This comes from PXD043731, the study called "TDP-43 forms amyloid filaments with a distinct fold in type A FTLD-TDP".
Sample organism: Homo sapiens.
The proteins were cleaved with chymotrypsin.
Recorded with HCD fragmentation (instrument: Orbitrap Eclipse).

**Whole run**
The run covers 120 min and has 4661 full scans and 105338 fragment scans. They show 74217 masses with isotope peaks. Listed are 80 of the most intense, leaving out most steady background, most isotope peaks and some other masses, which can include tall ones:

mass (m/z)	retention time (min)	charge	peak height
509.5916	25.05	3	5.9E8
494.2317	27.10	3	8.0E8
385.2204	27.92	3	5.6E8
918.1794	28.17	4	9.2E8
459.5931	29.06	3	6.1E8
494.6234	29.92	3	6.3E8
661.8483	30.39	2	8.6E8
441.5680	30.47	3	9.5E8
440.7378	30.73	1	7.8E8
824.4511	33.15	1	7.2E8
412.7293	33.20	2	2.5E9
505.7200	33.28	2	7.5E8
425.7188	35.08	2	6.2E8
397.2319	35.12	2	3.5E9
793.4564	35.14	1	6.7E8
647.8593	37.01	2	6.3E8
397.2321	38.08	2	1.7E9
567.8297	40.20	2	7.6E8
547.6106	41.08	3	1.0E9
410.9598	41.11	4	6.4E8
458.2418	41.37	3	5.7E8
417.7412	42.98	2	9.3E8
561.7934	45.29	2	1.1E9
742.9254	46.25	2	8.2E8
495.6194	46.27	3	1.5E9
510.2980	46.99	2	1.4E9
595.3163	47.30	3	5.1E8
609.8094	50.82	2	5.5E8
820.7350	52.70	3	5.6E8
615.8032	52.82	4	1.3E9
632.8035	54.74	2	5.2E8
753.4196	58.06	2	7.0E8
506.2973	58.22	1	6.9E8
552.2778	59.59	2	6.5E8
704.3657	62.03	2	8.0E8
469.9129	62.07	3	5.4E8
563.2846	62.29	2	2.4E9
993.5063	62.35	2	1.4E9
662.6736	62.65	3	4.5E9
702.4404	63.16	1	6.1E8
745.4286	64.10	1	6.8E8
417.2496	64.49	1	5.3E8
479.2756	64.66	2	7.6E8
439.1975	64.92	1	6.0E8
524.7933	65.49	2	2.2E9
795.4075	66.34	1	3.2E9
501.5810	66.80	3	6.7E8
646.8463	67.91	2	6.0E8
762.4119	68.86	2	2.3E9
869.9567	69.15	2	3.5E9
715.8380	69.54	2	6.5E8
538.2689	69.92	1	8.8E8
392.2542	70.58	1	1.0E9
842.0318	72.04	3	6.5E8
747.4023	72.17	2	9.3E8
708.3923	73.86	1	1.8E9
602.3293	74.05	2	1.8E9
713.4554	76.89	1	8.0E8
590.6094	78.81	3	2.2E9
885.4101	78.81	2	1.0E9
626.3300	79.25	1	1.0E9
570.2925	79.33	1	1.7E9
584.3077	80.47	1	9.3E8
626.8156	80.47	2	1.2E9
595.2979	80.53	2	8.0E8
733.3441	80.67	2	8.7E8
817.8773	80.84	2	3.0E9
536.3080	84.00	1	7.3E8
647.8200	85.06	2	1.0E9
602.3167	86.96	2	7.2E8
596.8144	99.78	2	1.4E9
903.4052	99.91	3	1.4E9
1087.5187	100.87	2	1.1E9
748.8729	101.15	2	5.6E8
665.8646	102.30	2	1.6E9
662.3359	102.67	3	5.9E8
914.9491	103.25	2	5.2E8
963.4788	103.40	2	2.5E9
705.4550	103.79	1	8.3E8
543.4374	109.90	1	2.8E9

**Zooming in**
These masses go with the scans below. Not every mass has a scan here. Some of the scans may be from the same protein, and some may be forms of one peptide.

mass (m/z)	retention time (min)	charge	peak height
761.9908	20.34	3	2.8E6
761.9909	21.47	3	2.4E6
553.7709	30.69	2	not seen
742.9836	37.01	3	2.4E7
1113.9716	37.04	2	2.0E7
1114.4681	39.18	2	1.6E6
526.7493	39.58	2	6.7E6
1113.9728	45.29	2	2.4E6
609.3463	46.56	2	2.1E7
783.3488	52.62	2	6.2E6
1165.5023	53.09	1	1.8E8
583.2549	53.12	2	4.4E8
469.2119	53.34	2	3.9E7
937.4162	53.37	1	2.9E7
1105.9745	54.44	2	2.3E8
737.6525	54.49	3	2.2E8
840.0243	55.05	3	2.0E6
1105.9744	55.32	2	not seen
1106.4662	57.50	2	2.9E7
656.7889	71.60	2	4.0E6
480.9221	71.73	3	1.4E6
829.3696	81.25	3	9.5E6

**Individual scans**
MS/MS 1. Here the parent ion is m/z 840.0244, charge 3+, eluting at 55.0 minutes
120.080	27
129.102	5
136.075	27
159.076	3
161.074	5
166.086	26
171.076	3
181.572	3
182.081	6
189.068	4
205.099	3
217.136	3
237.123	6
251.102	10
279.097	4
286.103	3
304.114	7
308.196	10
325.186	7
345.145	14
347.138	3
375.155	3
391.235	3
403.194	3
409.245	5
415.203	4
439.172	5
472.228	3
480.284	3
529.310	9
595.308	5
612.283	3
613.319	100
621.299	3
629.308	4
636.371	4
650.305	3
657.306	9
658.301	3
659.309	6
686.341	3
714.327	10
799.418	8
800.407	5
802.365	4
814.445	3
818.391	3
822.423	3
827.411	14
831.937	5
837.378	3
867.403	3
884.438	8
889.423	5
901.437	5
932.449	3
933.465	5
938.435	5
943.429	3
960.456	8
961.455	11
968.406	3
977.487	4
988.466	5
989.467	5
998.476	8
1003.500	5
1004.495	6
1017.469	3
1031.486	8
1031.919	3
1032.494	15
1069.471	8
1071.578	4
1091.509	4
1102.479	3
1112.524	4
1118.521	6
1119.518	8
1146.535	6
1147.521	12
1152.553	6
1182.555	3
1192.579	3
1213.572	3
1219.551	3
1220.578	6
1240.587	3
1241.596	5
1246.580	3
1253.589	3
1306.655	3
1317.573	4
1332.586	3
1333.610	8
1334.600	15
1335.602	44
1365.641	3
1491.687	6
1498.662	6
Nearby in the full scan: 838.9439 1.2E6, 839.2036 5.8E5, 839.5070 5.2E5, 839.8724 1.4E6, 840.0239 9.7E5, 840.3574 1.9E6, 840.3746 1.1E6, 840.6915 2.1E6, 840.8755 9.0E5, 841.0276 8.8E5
Peak annotations:
y1	166.086
y2	237.123
b4	415.203
b5	472.228
b8	657.306
b9	714.327
b10	827.411
b11	884.438
b12	998.476
b13	1112.524
b14	1240.587
b17	1498.662
b11-NH3	867.403
b14-NH3²⁺	612.283
a8	629.308
a10	799.418
imm F	120.080
b14 13C	1241.596
Sequences that fit:
  GNSRGGGAGLGNNQGSNM(ox)GGGM(ox)NFGAF, probable, 90%
From: TAR DNA-binding protein 43 (TARDBP, Q13148)
Probable co-eluting peptide: GMGTSVERAAASTDYY, charge 2, m/z 839.87; its peaks: y1 182.081, b2 189.068, y2 345.145, b4 347.138, b9 889.423, b10 960.456, y9 1017.469, b11 1031.486, b12 1118.521, b14 1334.600

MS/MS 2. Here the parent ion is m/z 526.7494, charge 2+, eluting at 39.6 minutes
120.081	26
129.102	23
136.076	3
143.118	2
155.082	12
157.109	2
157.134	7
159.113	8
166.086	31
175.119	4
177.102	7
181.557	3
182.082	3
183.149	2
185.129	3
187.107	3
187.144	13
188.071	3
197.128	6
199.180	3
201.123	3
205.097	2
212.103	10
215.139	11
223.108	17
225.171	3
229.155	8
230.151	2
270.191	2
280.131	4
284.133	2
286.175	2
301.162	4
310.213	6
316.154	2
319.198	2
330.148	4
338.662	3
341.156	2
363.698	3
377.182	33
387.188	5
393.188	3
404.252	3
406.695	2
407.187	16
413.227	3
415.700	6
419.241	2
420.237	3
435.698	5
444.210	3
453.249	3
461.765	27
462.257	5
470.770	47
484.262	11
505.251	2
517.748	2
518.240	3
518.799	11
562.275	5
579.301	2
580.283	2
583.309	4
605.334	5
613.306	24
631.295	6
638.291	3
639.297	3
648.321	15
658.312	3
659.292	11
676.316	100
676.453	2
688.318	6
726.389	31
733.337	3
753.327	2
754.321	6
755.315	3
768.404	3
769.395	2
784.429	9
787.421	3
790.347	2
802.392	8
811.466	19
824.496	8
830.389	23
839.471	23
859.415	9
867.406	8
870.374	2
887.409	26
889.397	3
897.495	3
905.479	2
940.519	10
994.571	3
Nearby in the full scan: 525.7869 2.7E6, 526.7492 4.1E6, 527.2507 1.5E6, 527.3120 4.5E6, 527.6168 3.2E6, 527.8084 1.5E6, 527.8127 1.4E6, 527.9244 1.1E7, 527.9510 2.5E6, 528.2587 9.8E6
Peak annotations:
y1	166.086
y2	223.108
y3	280.131
y4	377.182
b3	301.162
b5	505.251
b6	562.275
b7	676.316
b7²⁺	338.662
b8²⁺	387.188
b9	830.389
b9²⁺	415.700
b10	887.409
b10²⁺	444.210
y2-H2O	205.097
b3-NH3	284.133
b7-H2O	658.312
b7-NH3	659.292
b7-NH3²⁺	330.148
b9-H2O²⁺	406.695
b9-NH3²⁺	407.187
b10-NH3²⁺	435.698
a7	648.321
a9	802.392
a10	859.415
p-H2O²⁺	517.748
p-NH3²⁺	518.240
int(PGG)	212.103
imm F	120.081
Sequences that fit:
  SGRFGGNPGGF, secure, 99%
From: TAR DNA-binding protein 43 (TARDBP, Q13148)

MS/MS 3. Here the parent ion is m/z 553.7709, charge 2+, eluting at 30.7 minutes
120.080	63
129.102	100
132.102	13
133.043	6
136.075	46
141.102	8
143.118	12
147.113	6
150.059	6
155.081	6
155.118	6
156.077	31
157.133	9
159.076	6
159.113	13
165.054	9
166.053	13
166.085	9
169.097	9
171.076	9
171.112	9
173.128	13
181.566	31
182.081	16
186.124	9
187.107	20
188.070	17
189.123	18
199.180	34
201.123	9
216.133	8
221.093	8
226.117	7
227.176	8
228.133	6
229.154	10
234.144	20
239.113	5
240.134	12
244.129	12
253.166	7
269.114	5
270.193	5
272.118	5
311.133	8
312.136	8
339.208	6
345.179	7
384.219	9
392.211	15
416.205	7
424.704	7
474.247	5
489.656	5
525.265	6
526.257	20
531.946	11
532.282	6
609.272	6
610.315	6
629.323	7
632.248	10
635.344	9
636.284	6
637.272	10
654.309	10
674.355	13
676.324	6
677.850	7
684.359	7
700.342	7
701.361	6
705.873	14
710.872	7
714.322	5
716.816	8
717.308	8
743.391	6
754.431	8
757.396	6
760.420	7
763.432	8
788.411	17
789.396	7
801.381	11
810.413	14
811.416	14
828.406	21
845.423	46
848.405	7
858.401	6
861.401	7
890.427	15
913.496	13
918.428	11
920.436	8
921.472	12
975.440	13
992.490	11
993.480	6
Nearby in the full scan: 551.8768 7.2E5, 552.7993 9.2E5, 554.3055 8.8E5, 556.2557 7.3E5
Peak annotations:
y1	132.102
y2	189.123
y8	674.355
y9	788.411
y10	845.423
y11	992.490
y12²⁺	525.265
b7	676.324
b11	918.428
b12	975.440
y2-H2O	171.112
y10-NH3	828.406
a11	890.427
imm F	120.080
Sequences that fit:
  GGFGNSRGGGAGL, secure, 99%
From: TAR DNA-binding protein 43 (TARDBP, Q13148)

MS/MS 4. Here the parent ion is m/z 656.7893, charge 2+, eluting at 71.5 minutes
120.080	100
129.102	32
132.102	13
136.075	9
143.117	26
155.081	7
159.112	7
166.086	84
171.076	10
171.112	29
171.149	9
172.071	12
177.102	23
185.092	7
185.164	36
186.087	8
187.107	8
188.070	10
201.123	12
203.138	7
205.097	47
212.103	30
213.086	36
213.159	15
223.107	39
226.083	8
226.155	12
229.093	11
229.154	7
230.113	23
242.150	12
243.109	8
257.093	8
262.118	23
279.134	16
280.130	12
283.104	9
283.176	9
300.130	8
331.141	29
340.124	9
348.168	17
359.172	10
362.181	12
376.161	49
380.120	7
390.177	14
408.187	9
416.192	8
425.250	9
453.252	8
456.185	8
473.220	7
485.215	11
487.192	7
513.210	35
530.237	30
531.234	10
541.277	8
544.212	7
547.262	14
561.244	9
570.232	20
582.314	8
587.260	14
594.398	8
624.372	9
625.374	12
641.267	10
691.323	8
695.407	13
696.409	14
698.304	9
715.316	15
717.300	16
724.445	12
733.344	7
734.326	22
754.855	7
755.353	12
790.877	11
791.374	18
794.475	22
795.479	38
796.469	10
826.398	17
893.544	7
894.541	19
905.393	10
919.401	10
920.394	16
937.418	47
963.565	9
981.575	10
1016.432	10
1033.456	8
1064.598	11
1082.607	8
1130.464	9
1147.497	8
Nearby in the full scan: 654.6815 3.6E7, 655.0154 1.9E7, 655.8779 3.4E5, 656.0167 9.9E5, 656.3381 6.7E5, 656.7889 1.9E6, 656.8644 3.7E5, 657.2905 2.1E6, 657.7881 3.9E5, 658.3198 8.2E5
Peak annotations:
y1	166.086
y2	223.107
y3	280.130
y4	408.187
y10	937.418
b2	205.097
b3	262.118
b4	376.161
b5	473.220
b6	530.237
b7	587.260
b8	734.326
b10	905.393
b11	1033.456
b13	1147.497
y4-H2O	390.177
y10-NH3	920.394
b5-NH3	456.185
b6-NH3	513.210
b7-NH3	570.232
b8-NH3	717.300
b11-NH3	1016.432
b13-NH3	1130.464
a2	177.102
a4	348.168
int(PGG)	212.103
int(GGN)	229.093
int(QGG)	243.109
int(GNQ)	300.130
int(PGGF)	359.172
int(PGGFG)	416.192
imm F	120.080
Sequences that fit:
  FGGNPGGFGNQGGF, secure, 99%
From: TAR DNA-binding protein 43 (TARDBP, Q13148)

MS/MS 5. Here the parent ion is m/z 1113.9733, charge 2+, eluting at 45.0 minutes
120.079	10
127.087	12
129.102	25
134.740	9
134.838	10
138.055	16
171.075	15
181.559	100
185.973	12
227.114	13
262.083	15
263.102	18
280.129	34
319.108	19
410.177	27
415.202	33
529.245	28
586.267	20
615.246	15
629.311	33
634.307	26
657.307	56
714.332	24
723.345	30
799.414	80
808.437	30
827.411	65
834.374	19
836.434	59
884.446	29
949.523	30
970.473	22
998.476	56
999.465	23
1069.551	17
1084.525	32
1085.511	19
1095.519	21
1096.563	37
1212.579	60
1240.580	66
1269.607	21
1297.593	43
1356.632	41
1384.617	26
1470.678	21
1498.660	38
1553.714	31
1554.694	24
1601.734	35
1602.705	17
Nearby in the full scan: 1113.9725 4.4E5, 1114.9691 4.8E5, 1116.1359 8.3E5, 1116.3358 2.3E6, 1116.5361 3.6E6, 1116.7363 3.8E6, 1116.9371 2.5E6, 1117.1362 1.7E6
Relative to scan 1, the neutral mass is about 291.12 Da lighter. Recurring here: scan 1's b4, b8, b9, b10, b11, b12, b14 and b17.
Peak annotations:
y2	280.129
b4	415.202
b6	529.245
b7	586.267
b8	657.307
b9	714.332
b10	827.411
b11	884.446
b12	998.476
b14	1240.580
b15	1297.593
b16	1384.617
b17	1498.660
y2-NH3	263.102
a8	629.311
a10	799.414
a14	1212.579
a15	1269.607
a16	1356.632
a17	1470.678
int(M(ox)GG)	262.083
int(NM(ox)G)	319.108
imm F	120.079
Sequences that fit:
  GNSRGGGAGLGNNQGSNM(ox)GGGMNF, uncertain, 55%
  GNSRGGGAGLGNNQGSNMGGGM(ox)NF, uncertain, 40%
From: TAR DNA-binding protein 43 (TARDBP, Q13148)

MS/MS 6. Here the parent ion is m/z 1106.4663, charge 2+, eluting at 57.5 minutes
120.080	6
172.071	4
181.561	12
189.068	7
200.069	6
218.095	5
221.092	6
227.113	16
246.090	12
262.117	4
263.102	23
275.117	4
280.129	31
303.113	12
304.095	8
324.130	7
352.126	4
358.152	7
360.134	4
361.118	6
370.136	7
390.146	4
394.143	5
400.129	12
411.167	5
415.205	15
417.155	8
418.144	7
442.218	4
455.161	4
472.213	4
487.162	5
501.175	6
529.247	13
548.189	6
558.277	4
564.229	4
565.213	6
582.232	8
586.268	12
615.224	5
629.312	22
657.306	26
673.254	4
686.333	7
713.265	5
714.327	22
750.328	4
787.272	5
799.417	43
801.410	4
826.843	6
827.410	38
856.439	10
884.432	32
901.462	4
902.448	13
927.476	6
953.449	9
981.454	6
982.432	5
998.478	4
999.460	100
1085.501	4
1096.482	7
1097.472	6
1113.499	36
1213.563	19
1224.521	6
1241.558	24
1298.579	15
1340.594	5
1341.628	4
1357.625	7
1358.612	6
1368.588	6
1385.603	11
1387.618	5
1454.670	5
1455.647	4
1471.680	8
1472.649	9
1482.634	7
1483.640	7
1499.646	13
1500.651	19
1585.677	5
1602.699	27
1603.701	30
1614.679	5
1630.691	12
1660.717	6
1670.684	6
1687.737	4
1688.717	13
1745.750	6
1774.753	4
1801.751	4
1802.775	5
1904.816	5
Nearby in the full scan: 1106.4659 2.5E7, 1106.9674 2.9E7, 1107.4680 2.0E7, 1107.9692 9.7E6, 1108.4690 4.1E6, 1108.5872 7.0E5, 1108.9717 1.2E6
Compared with scan 1, this peptide measures about 306.13 Da lighter. The peaks in common include that scan's b4, b8, b9, b10 and b11.
Peak annotations:
y2	280.129
y3	411.167
y6	582.232
y7	713.265
b2	172.071
b4	415.205
b6	529.247
b7	586.268
b8	657.306
b9	714.327
b10	827.410
b11	884.432
b12	999.460
b13	1113.499
b14	1241.558
b15	1298.579
b16	1385.603
b17	1499.646
b17²⁺	750.328
b18	1630.691
b19	1687.737
b21	1801.751
y2-H2O	262.117
y2-NH3	263.102
y3-NH3	394.143
y6-NH3	565.213
b12-H2O	981.454
b12-NH3	982.432
b13-NH3	1096.482
b14-NH3	1224.521
b16-NH3	1368.588
b17-NH3	1482.634
b19-NH3	1670.684
a8	629.312
a9	686.333
a10	799.417
a11	856.439
a13	1085.501
a14	1213.563
a16	1357.625
a18	1602.699
p-H2O²⁺	1097.472
int(MG)	189.068
int(NM-CO)	218.095
int(NM)	246.090
int(NMG)	303.113
int(NMGG)	360.134
int(GSNM)	390.146
imm F	120.080
b17-NH3 13C	1483.640
b17 13C	1500.651
a18 13C	1603.701
Sequences that fit:
  GNSRGGGAGLGN(deam)NQGSNMGGGMNF, favoured, 75%
  GNSRGGGAGLGNN(deam)QGSNMGGGMNF, outside chance, 20%
From: TAR DNA-binding protein 43 (TARDBP, Q13148)

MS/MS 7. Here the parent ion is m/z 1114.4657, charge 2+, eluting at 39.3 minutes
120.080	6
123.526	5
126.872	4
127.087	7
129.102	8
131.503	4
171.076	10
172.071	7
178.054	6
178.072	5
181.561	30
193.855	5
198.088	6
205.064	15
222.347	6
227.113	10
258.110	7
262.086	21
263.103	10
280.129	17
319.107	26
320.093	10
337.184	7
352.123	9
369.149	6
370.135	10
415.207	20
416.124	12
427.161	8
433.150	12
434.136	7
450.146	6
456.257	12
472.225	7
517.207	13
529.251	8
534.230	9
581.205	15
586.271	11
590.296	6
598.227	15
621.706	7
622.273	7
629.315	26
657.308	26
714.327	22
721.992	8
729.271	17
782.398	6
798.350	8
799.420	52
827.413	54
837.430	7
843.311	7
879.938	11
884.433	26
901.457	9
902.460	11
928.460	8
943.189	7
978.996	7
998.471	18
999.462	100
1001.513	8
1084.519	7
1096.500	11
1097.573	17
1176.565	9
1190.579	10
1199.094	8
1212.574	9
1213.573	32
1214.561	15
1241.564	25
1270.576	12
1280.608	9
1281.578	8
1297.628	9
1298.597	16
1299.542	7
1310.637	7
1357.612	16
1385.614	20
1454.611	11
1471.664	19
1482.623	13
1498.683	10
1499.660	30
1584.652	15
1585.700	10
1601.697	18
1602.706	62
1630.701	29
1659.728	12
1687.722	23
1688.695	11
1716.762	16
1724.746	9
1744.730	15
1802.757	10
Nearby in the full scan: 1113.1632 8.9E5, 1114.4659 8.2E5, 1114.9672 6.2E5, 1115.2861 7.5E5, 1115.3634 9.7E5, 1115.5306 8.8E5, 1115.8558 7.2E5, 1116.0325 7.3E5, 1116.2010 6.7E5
Relative to scan 1, this peptide measures about 290.13 Da lighter. Recurring here: that scan's b4, b5, b8, b9, b10 and b11.
Peak annotations:
y2	280.129
y3	427.161
y6	598.227
y7	729.271
y8	843.311
b2	172.071
b4	415.207
b5	472.225
b6	529.251
b7	586.271
b8	657.308
b9	714.327
b10	827.413
b11	884.433
b12	999.462
b14	1241.564
b15	1298.597
b16	1385.614
b17	1499.660
b18	1630.701
b19	1687.722
b20	1744.730
y2-NH3	263.103
y6-CH4SO	534.230
y6-NH3	581.205
b17-NH3	1482.623
a8	629.315
a10	799.420
a14	1213.573
a17	1471.664
a18	1602.706
a19	1659.728
int(GGM(ox))	262.086
int(GM(ox)N)	319.107
imm F	120.080
Sequences that fit:
  GNSRGGGAGLGN(deam)NQGSNMGGGM(ox)NF, favoured, 80%
  GNSRGGGAGLGNN(deam)QGSNMGGGM(ox)NF, outside chance, 15%
  GNSRGGGAGLGNNQ(deam)GSNMGGGM(ox)NF, outside chance, 5%
From: TAR DNA-binding protein 43 (TARDBP, Q13148)

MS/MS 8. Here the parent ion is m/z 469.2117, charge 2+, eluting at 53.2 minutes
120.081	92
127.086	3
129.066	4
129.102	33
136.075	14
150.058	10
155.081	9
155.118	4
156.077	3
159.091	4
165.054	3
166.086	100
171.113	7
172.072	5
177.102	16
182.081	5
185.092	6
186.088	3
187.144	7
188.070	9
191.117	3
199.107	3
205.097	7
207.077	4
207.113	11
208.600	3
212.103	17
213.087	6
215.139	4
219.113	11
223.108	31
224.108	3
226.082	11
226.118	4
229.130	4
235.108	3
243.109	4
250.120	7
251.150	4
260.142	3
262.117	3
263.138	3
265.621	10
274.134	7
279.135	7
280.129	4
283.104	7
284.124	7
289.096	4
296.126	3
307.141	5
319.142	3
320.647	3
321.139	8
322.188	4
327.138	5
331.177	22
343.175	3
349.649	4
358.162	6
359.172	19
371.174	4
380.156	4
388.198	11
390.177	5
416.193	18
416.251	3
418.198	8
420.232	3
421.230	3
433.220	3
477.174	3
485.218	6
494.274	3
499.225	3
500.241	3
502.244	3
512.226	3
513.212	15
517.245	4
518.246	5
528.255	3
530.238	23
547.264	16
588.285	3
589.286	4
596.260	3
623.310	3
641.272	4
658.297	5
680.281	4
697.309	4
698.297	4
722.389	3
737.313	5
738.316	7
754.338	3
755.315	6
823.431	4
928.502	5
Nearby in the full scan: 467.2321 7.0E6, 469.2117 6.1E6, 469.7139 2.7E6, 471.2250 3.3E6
Relative to scan 4, the neutral mass is about 375.16 Da lighter. Shared peaks include that scan's y1, y2 and y3. Shifted by that mass: that scan's b6 to 155.081 (b2 here), b7 to 212.103 (b3 here), b8 to 359.172 (b4 here), b10 to 530.238 (b6 here), b11 to 658.297 (b7 here).
Peak annotations:
y1	166.086
y2	223.108
y3	280.129
b2	155.081
b3	212.103
b4	359.172
b5	416.193
b6	530.238
b7	658.297
y2-H2O	205.097
y3-H2O	262.117
y4-H2O	390.177
b6-H2O	512.226
b6-NH3	513.212
b7-NH3	641.272
b8-H2O	697.309
b8-NH3	698.297
b9-NH3	755.315
a2	127.086
a4	331.177
a5	388.198
a6	502.244
int(GN)	172.072
int(QG)	186.088
int(NQ)	243.109
int(FGN)	319.142
imm F	120.081
Sequences that fit:
  PGGFGNQGGF, secure, 99%
From: TAR DNA-binding protein 43 (TARDBP, Q13148)

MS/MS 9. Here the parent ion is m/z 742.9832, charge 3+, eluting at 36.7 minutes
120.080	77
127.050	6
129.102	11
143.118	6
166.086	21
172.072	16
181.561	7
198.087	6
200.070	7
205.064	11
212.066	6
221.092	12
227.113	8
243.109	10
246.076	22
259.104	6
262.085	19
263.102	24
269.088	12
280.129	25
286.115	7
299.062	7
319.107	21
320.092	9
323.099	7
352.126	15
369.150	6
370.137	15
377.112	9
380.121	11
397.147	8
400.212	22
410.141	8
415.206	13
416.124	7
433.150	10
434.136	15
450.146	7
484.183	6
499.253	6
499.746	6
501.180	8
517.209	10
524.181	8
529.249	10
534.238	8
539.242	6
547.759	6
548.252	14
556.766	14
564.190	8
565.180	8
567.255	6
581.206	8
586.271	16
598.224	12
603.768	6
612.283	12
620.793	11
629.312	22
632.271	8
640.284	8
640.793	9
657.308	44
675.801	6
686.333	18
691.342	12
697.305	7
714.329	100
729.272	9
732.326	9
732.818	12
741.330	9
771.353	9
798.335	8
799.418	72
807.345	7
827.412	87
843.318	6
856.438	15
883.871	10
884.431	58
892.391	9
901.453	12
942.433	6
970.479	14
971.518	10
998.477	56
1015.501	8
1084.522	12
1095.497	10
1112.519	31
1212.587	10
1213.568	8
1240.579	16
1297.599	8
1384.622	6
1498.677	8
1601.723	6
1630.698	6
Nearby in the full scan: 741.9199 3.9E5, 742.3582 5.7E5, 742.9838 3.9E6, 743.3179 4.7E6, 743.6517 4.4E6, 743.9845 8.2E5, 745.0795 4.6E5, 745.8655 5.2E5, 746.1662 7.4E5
Compared with scan 1, this peptide measures about 291.12 Da lighter. The peaks in common include that scan's b9, b10, b11, b12, b13, b14, b17 and y1.
Peak annotations:
y1	166.086
y2	280.129
y4	484.183
y6	598.224
y7	729.272
y8	843.318
b2	172.072
b3	259.104
b4	415.206
b6	529.249
b7	586.271
b8	657.308
b9	714.329
b10	827.412
b11	884.431
b12	998.477
b12²⁺	499.746
b13	1112.519
b13²⁺	556.766
b14	1240.579
b14²⁺	620.793
b15	1297.599
b16	1384.622
b17	1498.677
y2-NH3	263.102
y3-NH3	410.141
y5-NH3	524.181
y6-NH3	581.206
b8-NH3	640.284
b9-NH3	697.305
b13-NH3	1095.497
b13-H2O²⁺	547.759
b13-NH3²⁺	548.252
b14-NH3²⁺	612.283
b15-NH3²⁺	640.793
b17-NH3²⁺	741.330
a8	629.312
a9	686.333
a10	799.418
a11	856.438
a12	970.479
a13	1084.522
a14	1212.587
int(GM(ox))	205.064
int(NQ)	243.109
int(M(ox)N)	262.085
int(GNN)	286.115
int(GM(ox)N)	319.107
imm F	120.080
Sequences that fit:
  GNSRGGGAGLGNNQGSNMGGGM(ox)NF, secure, 98%
From: TAR DNA-binding protein 43 (TARDBP, Q13148)

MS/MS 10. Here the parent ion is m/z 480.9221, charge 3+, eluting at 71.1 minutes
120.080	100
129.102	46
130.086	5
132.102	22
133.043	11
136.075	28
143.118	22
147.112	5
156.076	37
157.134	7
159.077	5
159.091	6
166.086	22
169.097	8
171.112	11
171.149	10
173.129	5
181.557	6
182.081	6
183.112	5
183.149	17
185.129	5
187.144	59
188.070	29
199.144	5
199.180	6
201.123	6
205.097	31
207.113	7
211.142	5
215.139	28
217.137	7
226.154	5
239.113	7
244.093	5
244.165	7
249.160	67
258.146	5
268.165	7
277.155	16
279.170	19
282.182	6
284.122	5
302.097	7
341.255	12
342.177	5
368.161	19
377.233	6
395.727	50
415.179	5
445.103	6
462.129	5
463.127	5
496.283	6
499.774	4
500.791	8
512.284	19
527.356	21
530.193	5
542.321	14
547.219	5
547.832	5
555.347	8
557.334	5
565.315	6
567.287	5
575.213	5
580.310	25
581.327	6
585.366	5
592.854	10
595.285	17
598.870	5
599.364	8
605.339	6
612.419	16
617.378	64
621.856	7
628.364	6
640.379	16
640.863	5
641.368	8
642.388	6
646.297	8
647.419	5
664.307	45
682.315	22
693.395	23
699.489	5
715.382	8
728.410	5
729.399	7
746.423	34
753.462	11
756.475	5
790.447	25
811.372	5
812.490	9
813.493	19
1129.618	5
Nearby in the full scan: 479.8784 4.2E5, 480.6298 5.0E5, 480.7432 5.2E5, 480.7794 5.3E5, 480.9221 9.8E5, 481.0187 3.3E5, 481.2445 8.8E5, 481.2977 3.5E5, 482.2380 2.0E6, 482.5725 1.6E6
Peak annotations:
y1	156.076
y3	342.177
y5	512.284
y6	640.379
y7	753.462
y7²⁺	377.233
y10²⁺	547.832
y12²⁺	640.863
b4	462.129
b5	575.213
a1	133.043
a5	547.219
Sequences that fit:
  C(cam)GEDLIIKGISVH, probable, 90%
From: TAR DNA-binding protein 43 (TARDBP, Q13148)

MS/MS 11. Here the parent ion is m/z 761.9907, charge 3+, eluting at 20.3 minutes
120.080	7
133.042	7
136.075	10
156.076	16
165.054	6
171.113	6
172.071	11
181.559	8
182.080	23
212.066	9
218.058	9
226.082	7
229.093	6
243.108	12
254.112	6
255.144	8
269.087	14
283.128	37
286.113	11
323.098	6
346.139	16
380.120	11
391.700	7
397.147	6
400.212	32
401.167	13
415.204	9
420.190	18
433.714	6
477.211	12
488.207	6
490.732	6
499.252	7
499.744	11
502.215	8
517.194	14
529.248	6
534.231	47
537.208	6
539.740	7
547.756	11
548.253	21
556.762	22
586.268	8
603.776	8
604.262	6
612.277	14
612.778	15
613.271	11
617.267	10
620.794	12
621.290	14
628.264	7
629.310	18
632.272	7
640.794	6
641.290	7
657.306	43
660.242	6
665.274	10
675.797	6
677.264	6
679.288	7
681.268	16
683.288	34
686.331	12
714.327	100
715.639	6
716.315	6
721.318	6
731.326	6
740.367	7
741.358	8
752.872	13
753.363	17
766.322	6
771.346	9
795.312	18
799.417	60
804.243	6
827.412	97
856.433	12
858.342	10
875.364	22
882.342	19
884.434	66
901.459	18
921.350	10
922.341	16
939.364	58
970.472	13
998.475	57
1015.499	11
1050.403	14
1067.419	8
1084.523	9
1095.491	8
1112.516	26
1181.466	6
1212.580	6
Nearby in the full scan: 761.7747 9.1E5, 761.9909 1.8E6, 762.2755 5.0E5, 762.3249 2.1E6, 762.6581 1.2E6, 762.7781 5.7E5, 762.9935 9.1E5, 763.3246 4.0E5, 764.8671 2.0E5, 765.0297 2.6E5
Peak annotations:
b2	172.071
b4	415.204
b6	529.248
b7	586.268
b8	657.306
b9	714.327
b10	827.412
b11	884.434
b12	998.475
b12²⁺	499.744
b13	1112.516
b13²⁺	556.762
b14²⁺	620.794
y4-CH4SO	420.190
y5-CH4SO	477.211
y6-CH4SO	534.231
b11-H2O²⁺	433.714
b12-H2O²⁺	490.732
b13-NH3	1095.491
b13-H2O²⁺	547.756
b13-NH3²⁺	548.253
b14-NH3²⁺	612.277
b15-NH3²⁺	640.794
a8	629.310
a9	686.331
a10	799.417
a11	856.433
a13	1084.523
int(GGGA)	243.108
int(GNN)	286.113
imm F	120.080
b14-NH3²⁺ 13C	612.778
b14²⁺ 13C	621.290
Sequences that fit:
  GNSRGGGAGLGNNQGSNMGGGM(ox)NFG, uncertain, 50%
  GNSRGGGAGLGNNQGSNM(ox)GGGMNFG, uncertain, 40%
From: TAR DNA-binding protein 43 (TARDBP, Q13148)

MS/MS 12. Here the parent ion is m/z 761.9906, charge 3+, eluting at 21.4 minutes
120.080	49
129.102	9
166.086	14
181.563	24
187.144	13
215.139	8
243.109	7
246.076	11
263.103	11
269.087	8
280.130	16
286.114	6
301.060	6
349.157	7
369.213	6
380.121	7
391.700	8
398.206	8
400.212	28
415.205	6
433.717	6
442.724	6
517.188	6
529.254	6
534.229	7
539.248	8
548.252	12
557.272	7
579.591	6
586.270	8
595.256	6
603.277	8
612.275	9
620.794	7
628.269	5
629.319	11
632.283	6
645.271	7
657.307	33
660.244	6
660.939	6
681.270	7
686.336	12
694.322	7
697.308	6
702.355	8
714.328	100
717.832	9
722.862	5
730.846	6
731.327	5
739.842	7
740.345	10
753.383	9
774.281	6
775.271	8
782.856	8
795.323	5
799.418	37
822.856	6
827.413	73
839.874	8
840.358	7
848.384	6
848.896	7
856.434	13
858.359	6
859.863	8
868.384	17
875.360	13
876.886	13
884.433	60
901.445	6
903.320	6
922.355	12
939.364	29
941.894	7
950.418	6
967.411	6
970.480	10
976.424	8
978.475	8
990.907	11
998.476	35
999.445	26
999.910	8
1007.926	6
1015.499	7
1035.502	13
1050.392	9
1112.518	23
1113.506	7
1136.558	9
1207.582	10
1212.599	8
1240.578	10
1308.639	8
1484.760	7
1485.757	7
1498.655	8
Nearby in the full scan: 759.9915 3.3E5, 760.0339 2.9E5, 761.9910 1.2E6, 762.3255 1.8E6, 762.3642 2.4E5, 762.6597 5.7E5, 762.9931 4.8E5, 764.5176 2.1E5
Peak annotations:
b4	415.205
b7	586.270
b8	657.307
b9	714.328
b10	827.413
b11	884.433
b11²⁺	442.724
b12	998.476
b13	1112.518
b14	1240.578
b14²⁺	620.794
y6-CH4SO	534.229
b9-NH3	697.308
b9-NH3²⁺	349.157
b11-H2O²⁺	433.717
b13-NH3²⁺	548.252
b14-NH3²⁺	612.275
a9	686.336
a10	799.418
a11	856.434
a12	970.480
int(GGGA)	243.109
int(GNN)	286.114
imm F	120.080
Sequences that fit:
  GNSRGGGAGLGNNQGSNMGGGM(ox)NFG, uncertain, 50%
  GNSRGGGAGLGNNQGSNM(ox)GGGMNFG, uncertain, 40%
From: TAR DNA-binding protein 43 (TARDBP, Q13148)

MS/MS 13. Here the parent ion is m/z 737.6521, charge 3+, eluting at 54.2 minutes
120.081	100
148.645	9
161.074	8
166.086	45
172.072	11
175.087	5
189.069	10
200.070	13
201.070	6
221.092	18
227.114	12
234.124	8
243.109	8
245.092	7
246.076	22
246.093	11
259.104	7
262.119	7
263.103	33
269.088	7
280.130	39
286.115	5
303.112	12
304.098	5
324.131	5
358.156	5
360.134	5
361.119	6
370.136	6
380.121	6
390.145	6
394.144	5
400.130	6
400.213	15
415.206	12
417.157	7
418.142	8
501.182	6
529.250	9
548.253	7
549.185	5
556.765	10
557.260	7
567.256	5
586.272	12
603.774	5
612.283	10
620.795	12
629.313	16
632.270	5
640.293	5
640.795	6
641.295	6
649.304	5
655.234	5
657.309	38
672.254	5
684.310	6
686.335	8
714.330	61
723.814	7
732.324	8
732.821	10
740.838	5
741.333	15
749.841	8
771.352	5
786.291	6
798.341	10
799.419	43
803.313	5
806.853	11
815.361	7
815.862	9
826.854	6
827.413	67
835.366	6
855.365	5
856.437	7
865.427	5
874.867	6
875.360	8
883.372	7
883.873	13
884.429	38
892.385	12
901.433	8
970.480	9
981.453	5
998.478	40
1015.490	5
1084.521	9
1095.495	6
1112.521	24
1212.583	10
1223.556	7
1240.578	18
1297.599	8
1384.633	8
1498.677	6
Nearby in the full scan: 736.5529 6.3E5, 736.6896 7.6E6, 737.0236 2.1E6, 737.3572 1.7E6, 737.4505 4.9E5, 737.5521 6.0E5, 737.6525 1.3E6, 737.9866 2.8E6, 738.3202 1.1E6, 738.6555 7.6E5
Relative to scan 9, this peptide measures about 15.99 Da lighter. The peaks in common include that scan's b13²⁺, b14, b14²⁺, b15, b16, b17, y1 and y2.
Peak annotations:
y1	166.086
y2	280.130
b2	172.072
b3	259.104
b4	415.206
b6	529.250
b7	586.272
b8	657.309
b9	714.330
b10	827.413
b11	884.429
b12	998.478
b13	1112.521
b13²⁺	556.765
b14	1240.578
b14²⁺	620.795
b15	1297.599
b15²⁺	649.304
b16	1384.633
b17	1498.677
b17²⁺	749.841
b18²⁺	815.361
y2-H2O	262.119
y2-NH3	263.103
y3-NH3	394.144
b12-NH3	981.453
b13-NH3	1095.495
b13-NH3²⁺	548.253
b14-NH3	1223.556
b14-NH3²⁺	612.283
b15-H2O²⁺	640.293
b15-NH3²⁺	640.795
b16-NH3²⁺	684.310
b17-H2O²⁺	740.838
b17-NH3²⁺	741.333
b18-NH3²⁺	806.853
b19-NH3²⁺	835.366
b21-NH3²⁺	892.385
a8	629.313
a9	686.335
a10	799.419
a11	856.437
a12	970.480
a13	1084.521
a14	1212.583
int(MG-CO)	161.074
int(MG)	189.069
int(NQ)	243.109
int(NM)	246.093
int(GNN)	286.115
int(NMG)	303.112
int(NMGG)	360.134
int(GSNM)	390.145
imm F	120.081
b15-NH3²⁺ 13C	641.295
b18²⁺ 13C	815.862
Sequences that fit:
  GNSRGGGAGLGNNQGSNMGGGMNF, secure, 99%
From: TAR DNA-binding protein 43 (TARDBP, Q13148)

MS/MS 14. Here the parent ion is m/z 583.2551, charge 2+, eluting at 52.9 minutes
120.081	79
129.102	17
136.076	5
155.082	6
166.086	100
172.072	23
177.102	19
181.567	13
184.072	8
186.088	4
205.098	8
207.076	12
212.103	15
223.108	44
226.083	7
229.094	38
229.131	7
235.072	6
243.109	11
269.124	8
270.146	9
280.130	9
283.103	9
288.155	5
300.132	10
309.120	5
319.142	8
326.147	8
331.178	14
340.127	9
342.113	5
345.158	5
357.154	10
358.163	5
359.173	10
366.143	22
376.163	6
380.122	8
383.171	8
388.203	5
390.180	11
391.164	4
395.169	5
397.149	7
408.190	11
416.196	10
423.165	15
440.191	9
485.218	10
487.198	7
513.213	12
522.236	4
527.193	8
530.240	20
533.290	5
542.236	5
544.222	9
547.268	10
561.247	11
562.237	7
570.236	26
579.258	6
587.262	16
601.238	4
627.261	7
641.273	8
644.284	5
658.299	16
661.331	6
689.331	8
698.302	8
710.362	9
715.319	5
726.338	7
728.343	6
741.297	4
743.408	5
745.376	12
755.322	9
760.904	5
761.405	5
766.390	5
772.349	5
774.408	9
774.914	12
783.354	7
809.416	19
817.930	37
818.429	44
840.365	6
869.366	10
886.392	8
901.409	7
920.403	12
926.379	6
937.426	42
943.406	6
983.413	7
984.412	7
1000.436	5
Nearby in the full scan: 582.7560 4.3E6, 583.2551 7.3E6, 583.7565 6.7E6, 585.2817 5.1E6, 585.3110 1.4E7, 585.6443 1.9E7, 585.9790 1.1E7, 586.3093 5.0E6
Relative to scan 4, this peptide measures about 147.07 Da lighter. Shared peaks include that scan's y1, y2, y3, y4 and y10. Shifted by that mass: scan 4's b4 to 229.094 (b3 here), b5 to 326.147 (b4 here), b6 to 383.171 (b5 here), b7 to 440.191 (b6 here), b8 to 587.262 (b7 here).
Peak annotations:
y1	166.086
y2	223.108
y3	280.130
y4	408.190
y5	522.236
y6	579.258
y7	726.338
y8	783.354
y9	840.365
y10	937.426
b3	229.094
b4	326.147
b5	383.171
b6	440.191
b7	587.262
b8	644.284
b10	886.392
b11	943.406
b12	1000.436
y2-H2O	205.098
y4-H2O	390.180
y4-NH3	391.164
y6-NH3	562.237
y10-NH3	920.403
b4-NH3	309.120
b5-NH3	366.143
b6-NH3	423.165
b7-NH3	570.236
b8-NH3	627.261
b9-NH3	741.297
b10-NH3	869.366
b11-NH3	926.379
b12-NH3	983.413
int(PG)	155.082
int(GN)	172.072
int(QG)	186.088
int(NP)	212.103
int(NQ)	243.109
int(GNP)	269.124
int(GNQ)	300.132
int(FGN)	319.142
int(GNQG)	357.154
int(PGGF)	359.173
int(GFGN)	376.163
int(PGGFG)	416.196
int(PGGFGN)	530.240
imm F	120.081
b12-NH3 13C	984.412
Sequences that fit:
  GGNPGGFGNQGGF, secure, 99%
From: TAR DNA-binding protein 43 (TARDBP, Q13148)

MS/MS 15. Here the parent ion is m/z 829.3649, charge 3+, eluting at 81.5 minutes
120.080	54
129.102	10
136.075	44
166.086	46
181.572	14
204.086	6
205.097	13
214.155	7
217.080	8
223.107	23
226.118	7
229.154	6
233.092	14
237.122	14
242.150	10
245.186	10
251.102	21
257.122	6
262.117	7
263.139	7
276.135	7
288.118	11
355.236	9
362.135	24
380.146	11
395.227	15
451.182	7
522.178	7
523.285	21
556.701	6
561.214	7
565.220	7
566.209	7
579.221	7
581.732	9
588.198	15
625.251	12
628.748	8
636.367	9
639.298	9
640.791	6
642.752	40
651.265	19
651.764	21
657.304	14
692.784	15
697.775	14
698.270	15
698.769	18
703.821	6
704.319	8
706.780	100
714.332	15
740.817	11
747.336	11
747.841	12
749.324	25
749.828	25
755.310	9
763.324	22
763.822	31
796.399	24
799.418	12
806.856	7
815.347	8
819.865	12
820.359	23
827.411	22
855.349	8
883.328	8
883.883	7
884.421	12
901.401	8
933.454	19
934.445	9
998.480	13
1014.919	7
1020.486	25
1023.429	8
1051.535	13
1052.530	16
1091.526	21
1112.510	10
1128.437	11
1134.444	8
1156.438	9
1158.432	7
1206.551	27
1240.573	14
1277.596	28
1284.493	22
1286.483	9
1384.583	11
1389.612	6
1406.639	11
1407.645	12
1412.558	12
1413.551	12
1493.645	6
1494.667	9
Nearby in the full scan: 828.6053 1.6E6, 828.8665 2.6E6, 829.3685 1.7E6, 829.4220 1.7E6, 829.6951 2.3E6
Against scan 1, this peptide measures about 31.98 Da lighter. The peaks in common include that scan's b9, b10, b11, b12, b13, b14, y1 and y2.
Peak annotations:
y1	166.086
y2	237.122
b8	657.304
b9	714.332
b10	827.411
b11	884.421
b12	998.480
b13	1112.510
b14	1240.573
b17²⁺	749.828
b18²⁺	815.347
b23²⁺	1023.429
y3-H2O	276.135
b8-H2O	639.298
b15-NH3²⁺	640.791
b18-NH3²⁺	806.856
b23-NH3²⁺	1014.919
a10	799.418
imm F	120.080
Sequences that fit:
  GNSRGGGAGLGNNQGSNMGGGMNFGAF, probable, 90%
From: TAR DNA-binding protein 43 (TARDBP, Q13148)

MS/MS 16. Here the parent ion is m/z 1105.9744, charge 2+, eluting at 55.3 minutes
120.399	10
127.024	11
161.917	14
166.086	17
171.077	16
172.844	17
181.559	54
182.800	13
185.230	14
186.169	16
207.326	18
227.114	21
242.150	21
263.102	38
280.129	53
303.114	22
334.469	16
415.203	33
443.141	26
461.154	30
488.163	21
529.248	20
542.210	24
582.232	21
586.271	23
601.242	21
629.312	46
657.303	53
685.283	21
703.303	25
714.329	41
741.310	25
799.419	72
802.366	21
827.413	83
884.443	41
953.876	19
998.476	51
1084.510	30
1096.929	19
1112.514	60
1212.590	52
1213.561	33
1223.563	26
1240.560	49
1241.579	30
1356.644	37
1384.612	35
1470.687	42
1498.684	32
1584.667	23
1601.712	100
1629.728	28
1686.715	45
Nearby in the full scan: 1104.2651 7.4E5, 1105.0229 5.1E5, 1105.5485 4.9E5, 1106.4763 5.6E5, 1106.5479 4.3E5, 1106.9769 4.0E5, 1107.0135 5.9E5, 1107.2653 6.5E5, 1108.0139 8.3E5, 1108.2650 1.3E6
Same neutral mass as scan 13, at another charge. Recurring here: scan 13's b11, b12, b13, b14, b16, b17, y1 and y2.
Peak annotations:
y1	166.086
y2	280.129
y6	582.232
b4	415.203
b6	529.248
b7	586.271
b8	657.303
b9	714.329
b10	827.413
b11	884.443
b12	998.476
b13	1112.514
b14	1240.560
b16	1384.612
b17	1498.684
b18	1629.728
b19	1686.715
y2-NH3	263.102
b14-NH3	1223.563
a8	629.312
a10	799.419
a14	1212.590
a16	1356.644
a17	1470.687
a18	1601.712
int(AGL)	242.150
int(NMG)	303.114
Sequences that fit:
  GNSRGGGAGLGNNQGSNMGGGMNF, secure, 99%
From: TAR DNA-binding protein 43 (TARDBP, Q13148)

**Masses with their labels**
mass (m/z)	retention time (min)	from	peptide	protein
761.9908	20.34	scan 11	GNSRGGGAGLGNNQGSNMGGGM(ox)NFG (site uncertain)	TARDBP
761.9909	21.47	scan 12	GNSRGGGAGLGNNQGSNMGGGM(ox)NFG (site uncertain)	TARDBP
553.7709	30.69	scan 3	GGFGNSRGGGAGL	TARDBP
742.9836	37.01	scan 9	GNSRGGGAGLGNNQGSNMGGGM(ox)NF	TARDBP
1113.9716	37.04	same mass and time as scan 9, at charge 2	GNSRGGGAGLGNNQGSNMGGGM(ox)NF	TARDBP
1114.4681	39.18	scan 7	GNSRGGGAGLGN(deam)NQGSNMGGGM(ox)NF (site uncertain)	TARDBP
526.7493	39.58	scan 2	SGRFGGNPGGF	TARDBP
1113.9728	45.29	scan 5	GNSRGGGAGLGNNQGSNM(ox)GGGMNF (site uncertain)	TARDBP
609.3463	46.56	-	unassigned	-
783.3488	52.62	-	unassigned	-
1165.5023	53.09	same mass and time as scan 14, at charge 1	GGNPGGFGNQGGF	TARDBP
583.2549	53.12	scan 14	GGNPGGFGNQGGF	TARDBP
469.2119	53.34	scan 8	PGGFGNQGGF	TARDBP
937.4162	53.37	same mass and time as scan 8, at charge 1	PGGFGNQGGF	TARDBP
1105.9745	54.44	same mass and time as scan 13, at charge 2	GNSRGGGAGLGNNQGSNMGGGMNF	TARDBP
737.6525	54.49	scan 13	GNSRGGGAGLGNNQGSNMGGGMNF	TARDBP
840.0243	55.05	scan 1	GNSRGGGAGLGNNQGSNM(ox)GGGM(ox)NFGAF	TARDBP
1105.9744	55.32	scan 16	GNSRGGGAGLGNNQGSNMGGGMNF	TARDBP
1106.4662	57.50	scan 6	GNSRGGGAGLGN(deam)NQGSNMGGGMNF (site uncertain)	TARDBP
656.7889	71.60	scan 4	FGGNPGGFGNQGGF	TARDBP
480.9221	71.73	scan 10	C(cam)GEDLIIKGISVH	TARDBP
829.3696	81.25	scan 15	GNSRGGGAGLGNNQGSNMGGGMNFGAF	TARDBP

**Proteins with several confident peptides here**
- Scans 1, 2, 3, 4, 5, 6, 7, 8, 9, 10, 11, 12, 13, 14, 15 and 16: 9 peptides of TAR DNA-binding protein 43 (TARDBP, Q13148). These scans cover residues 244-256 and 273-316 of its 414 residues.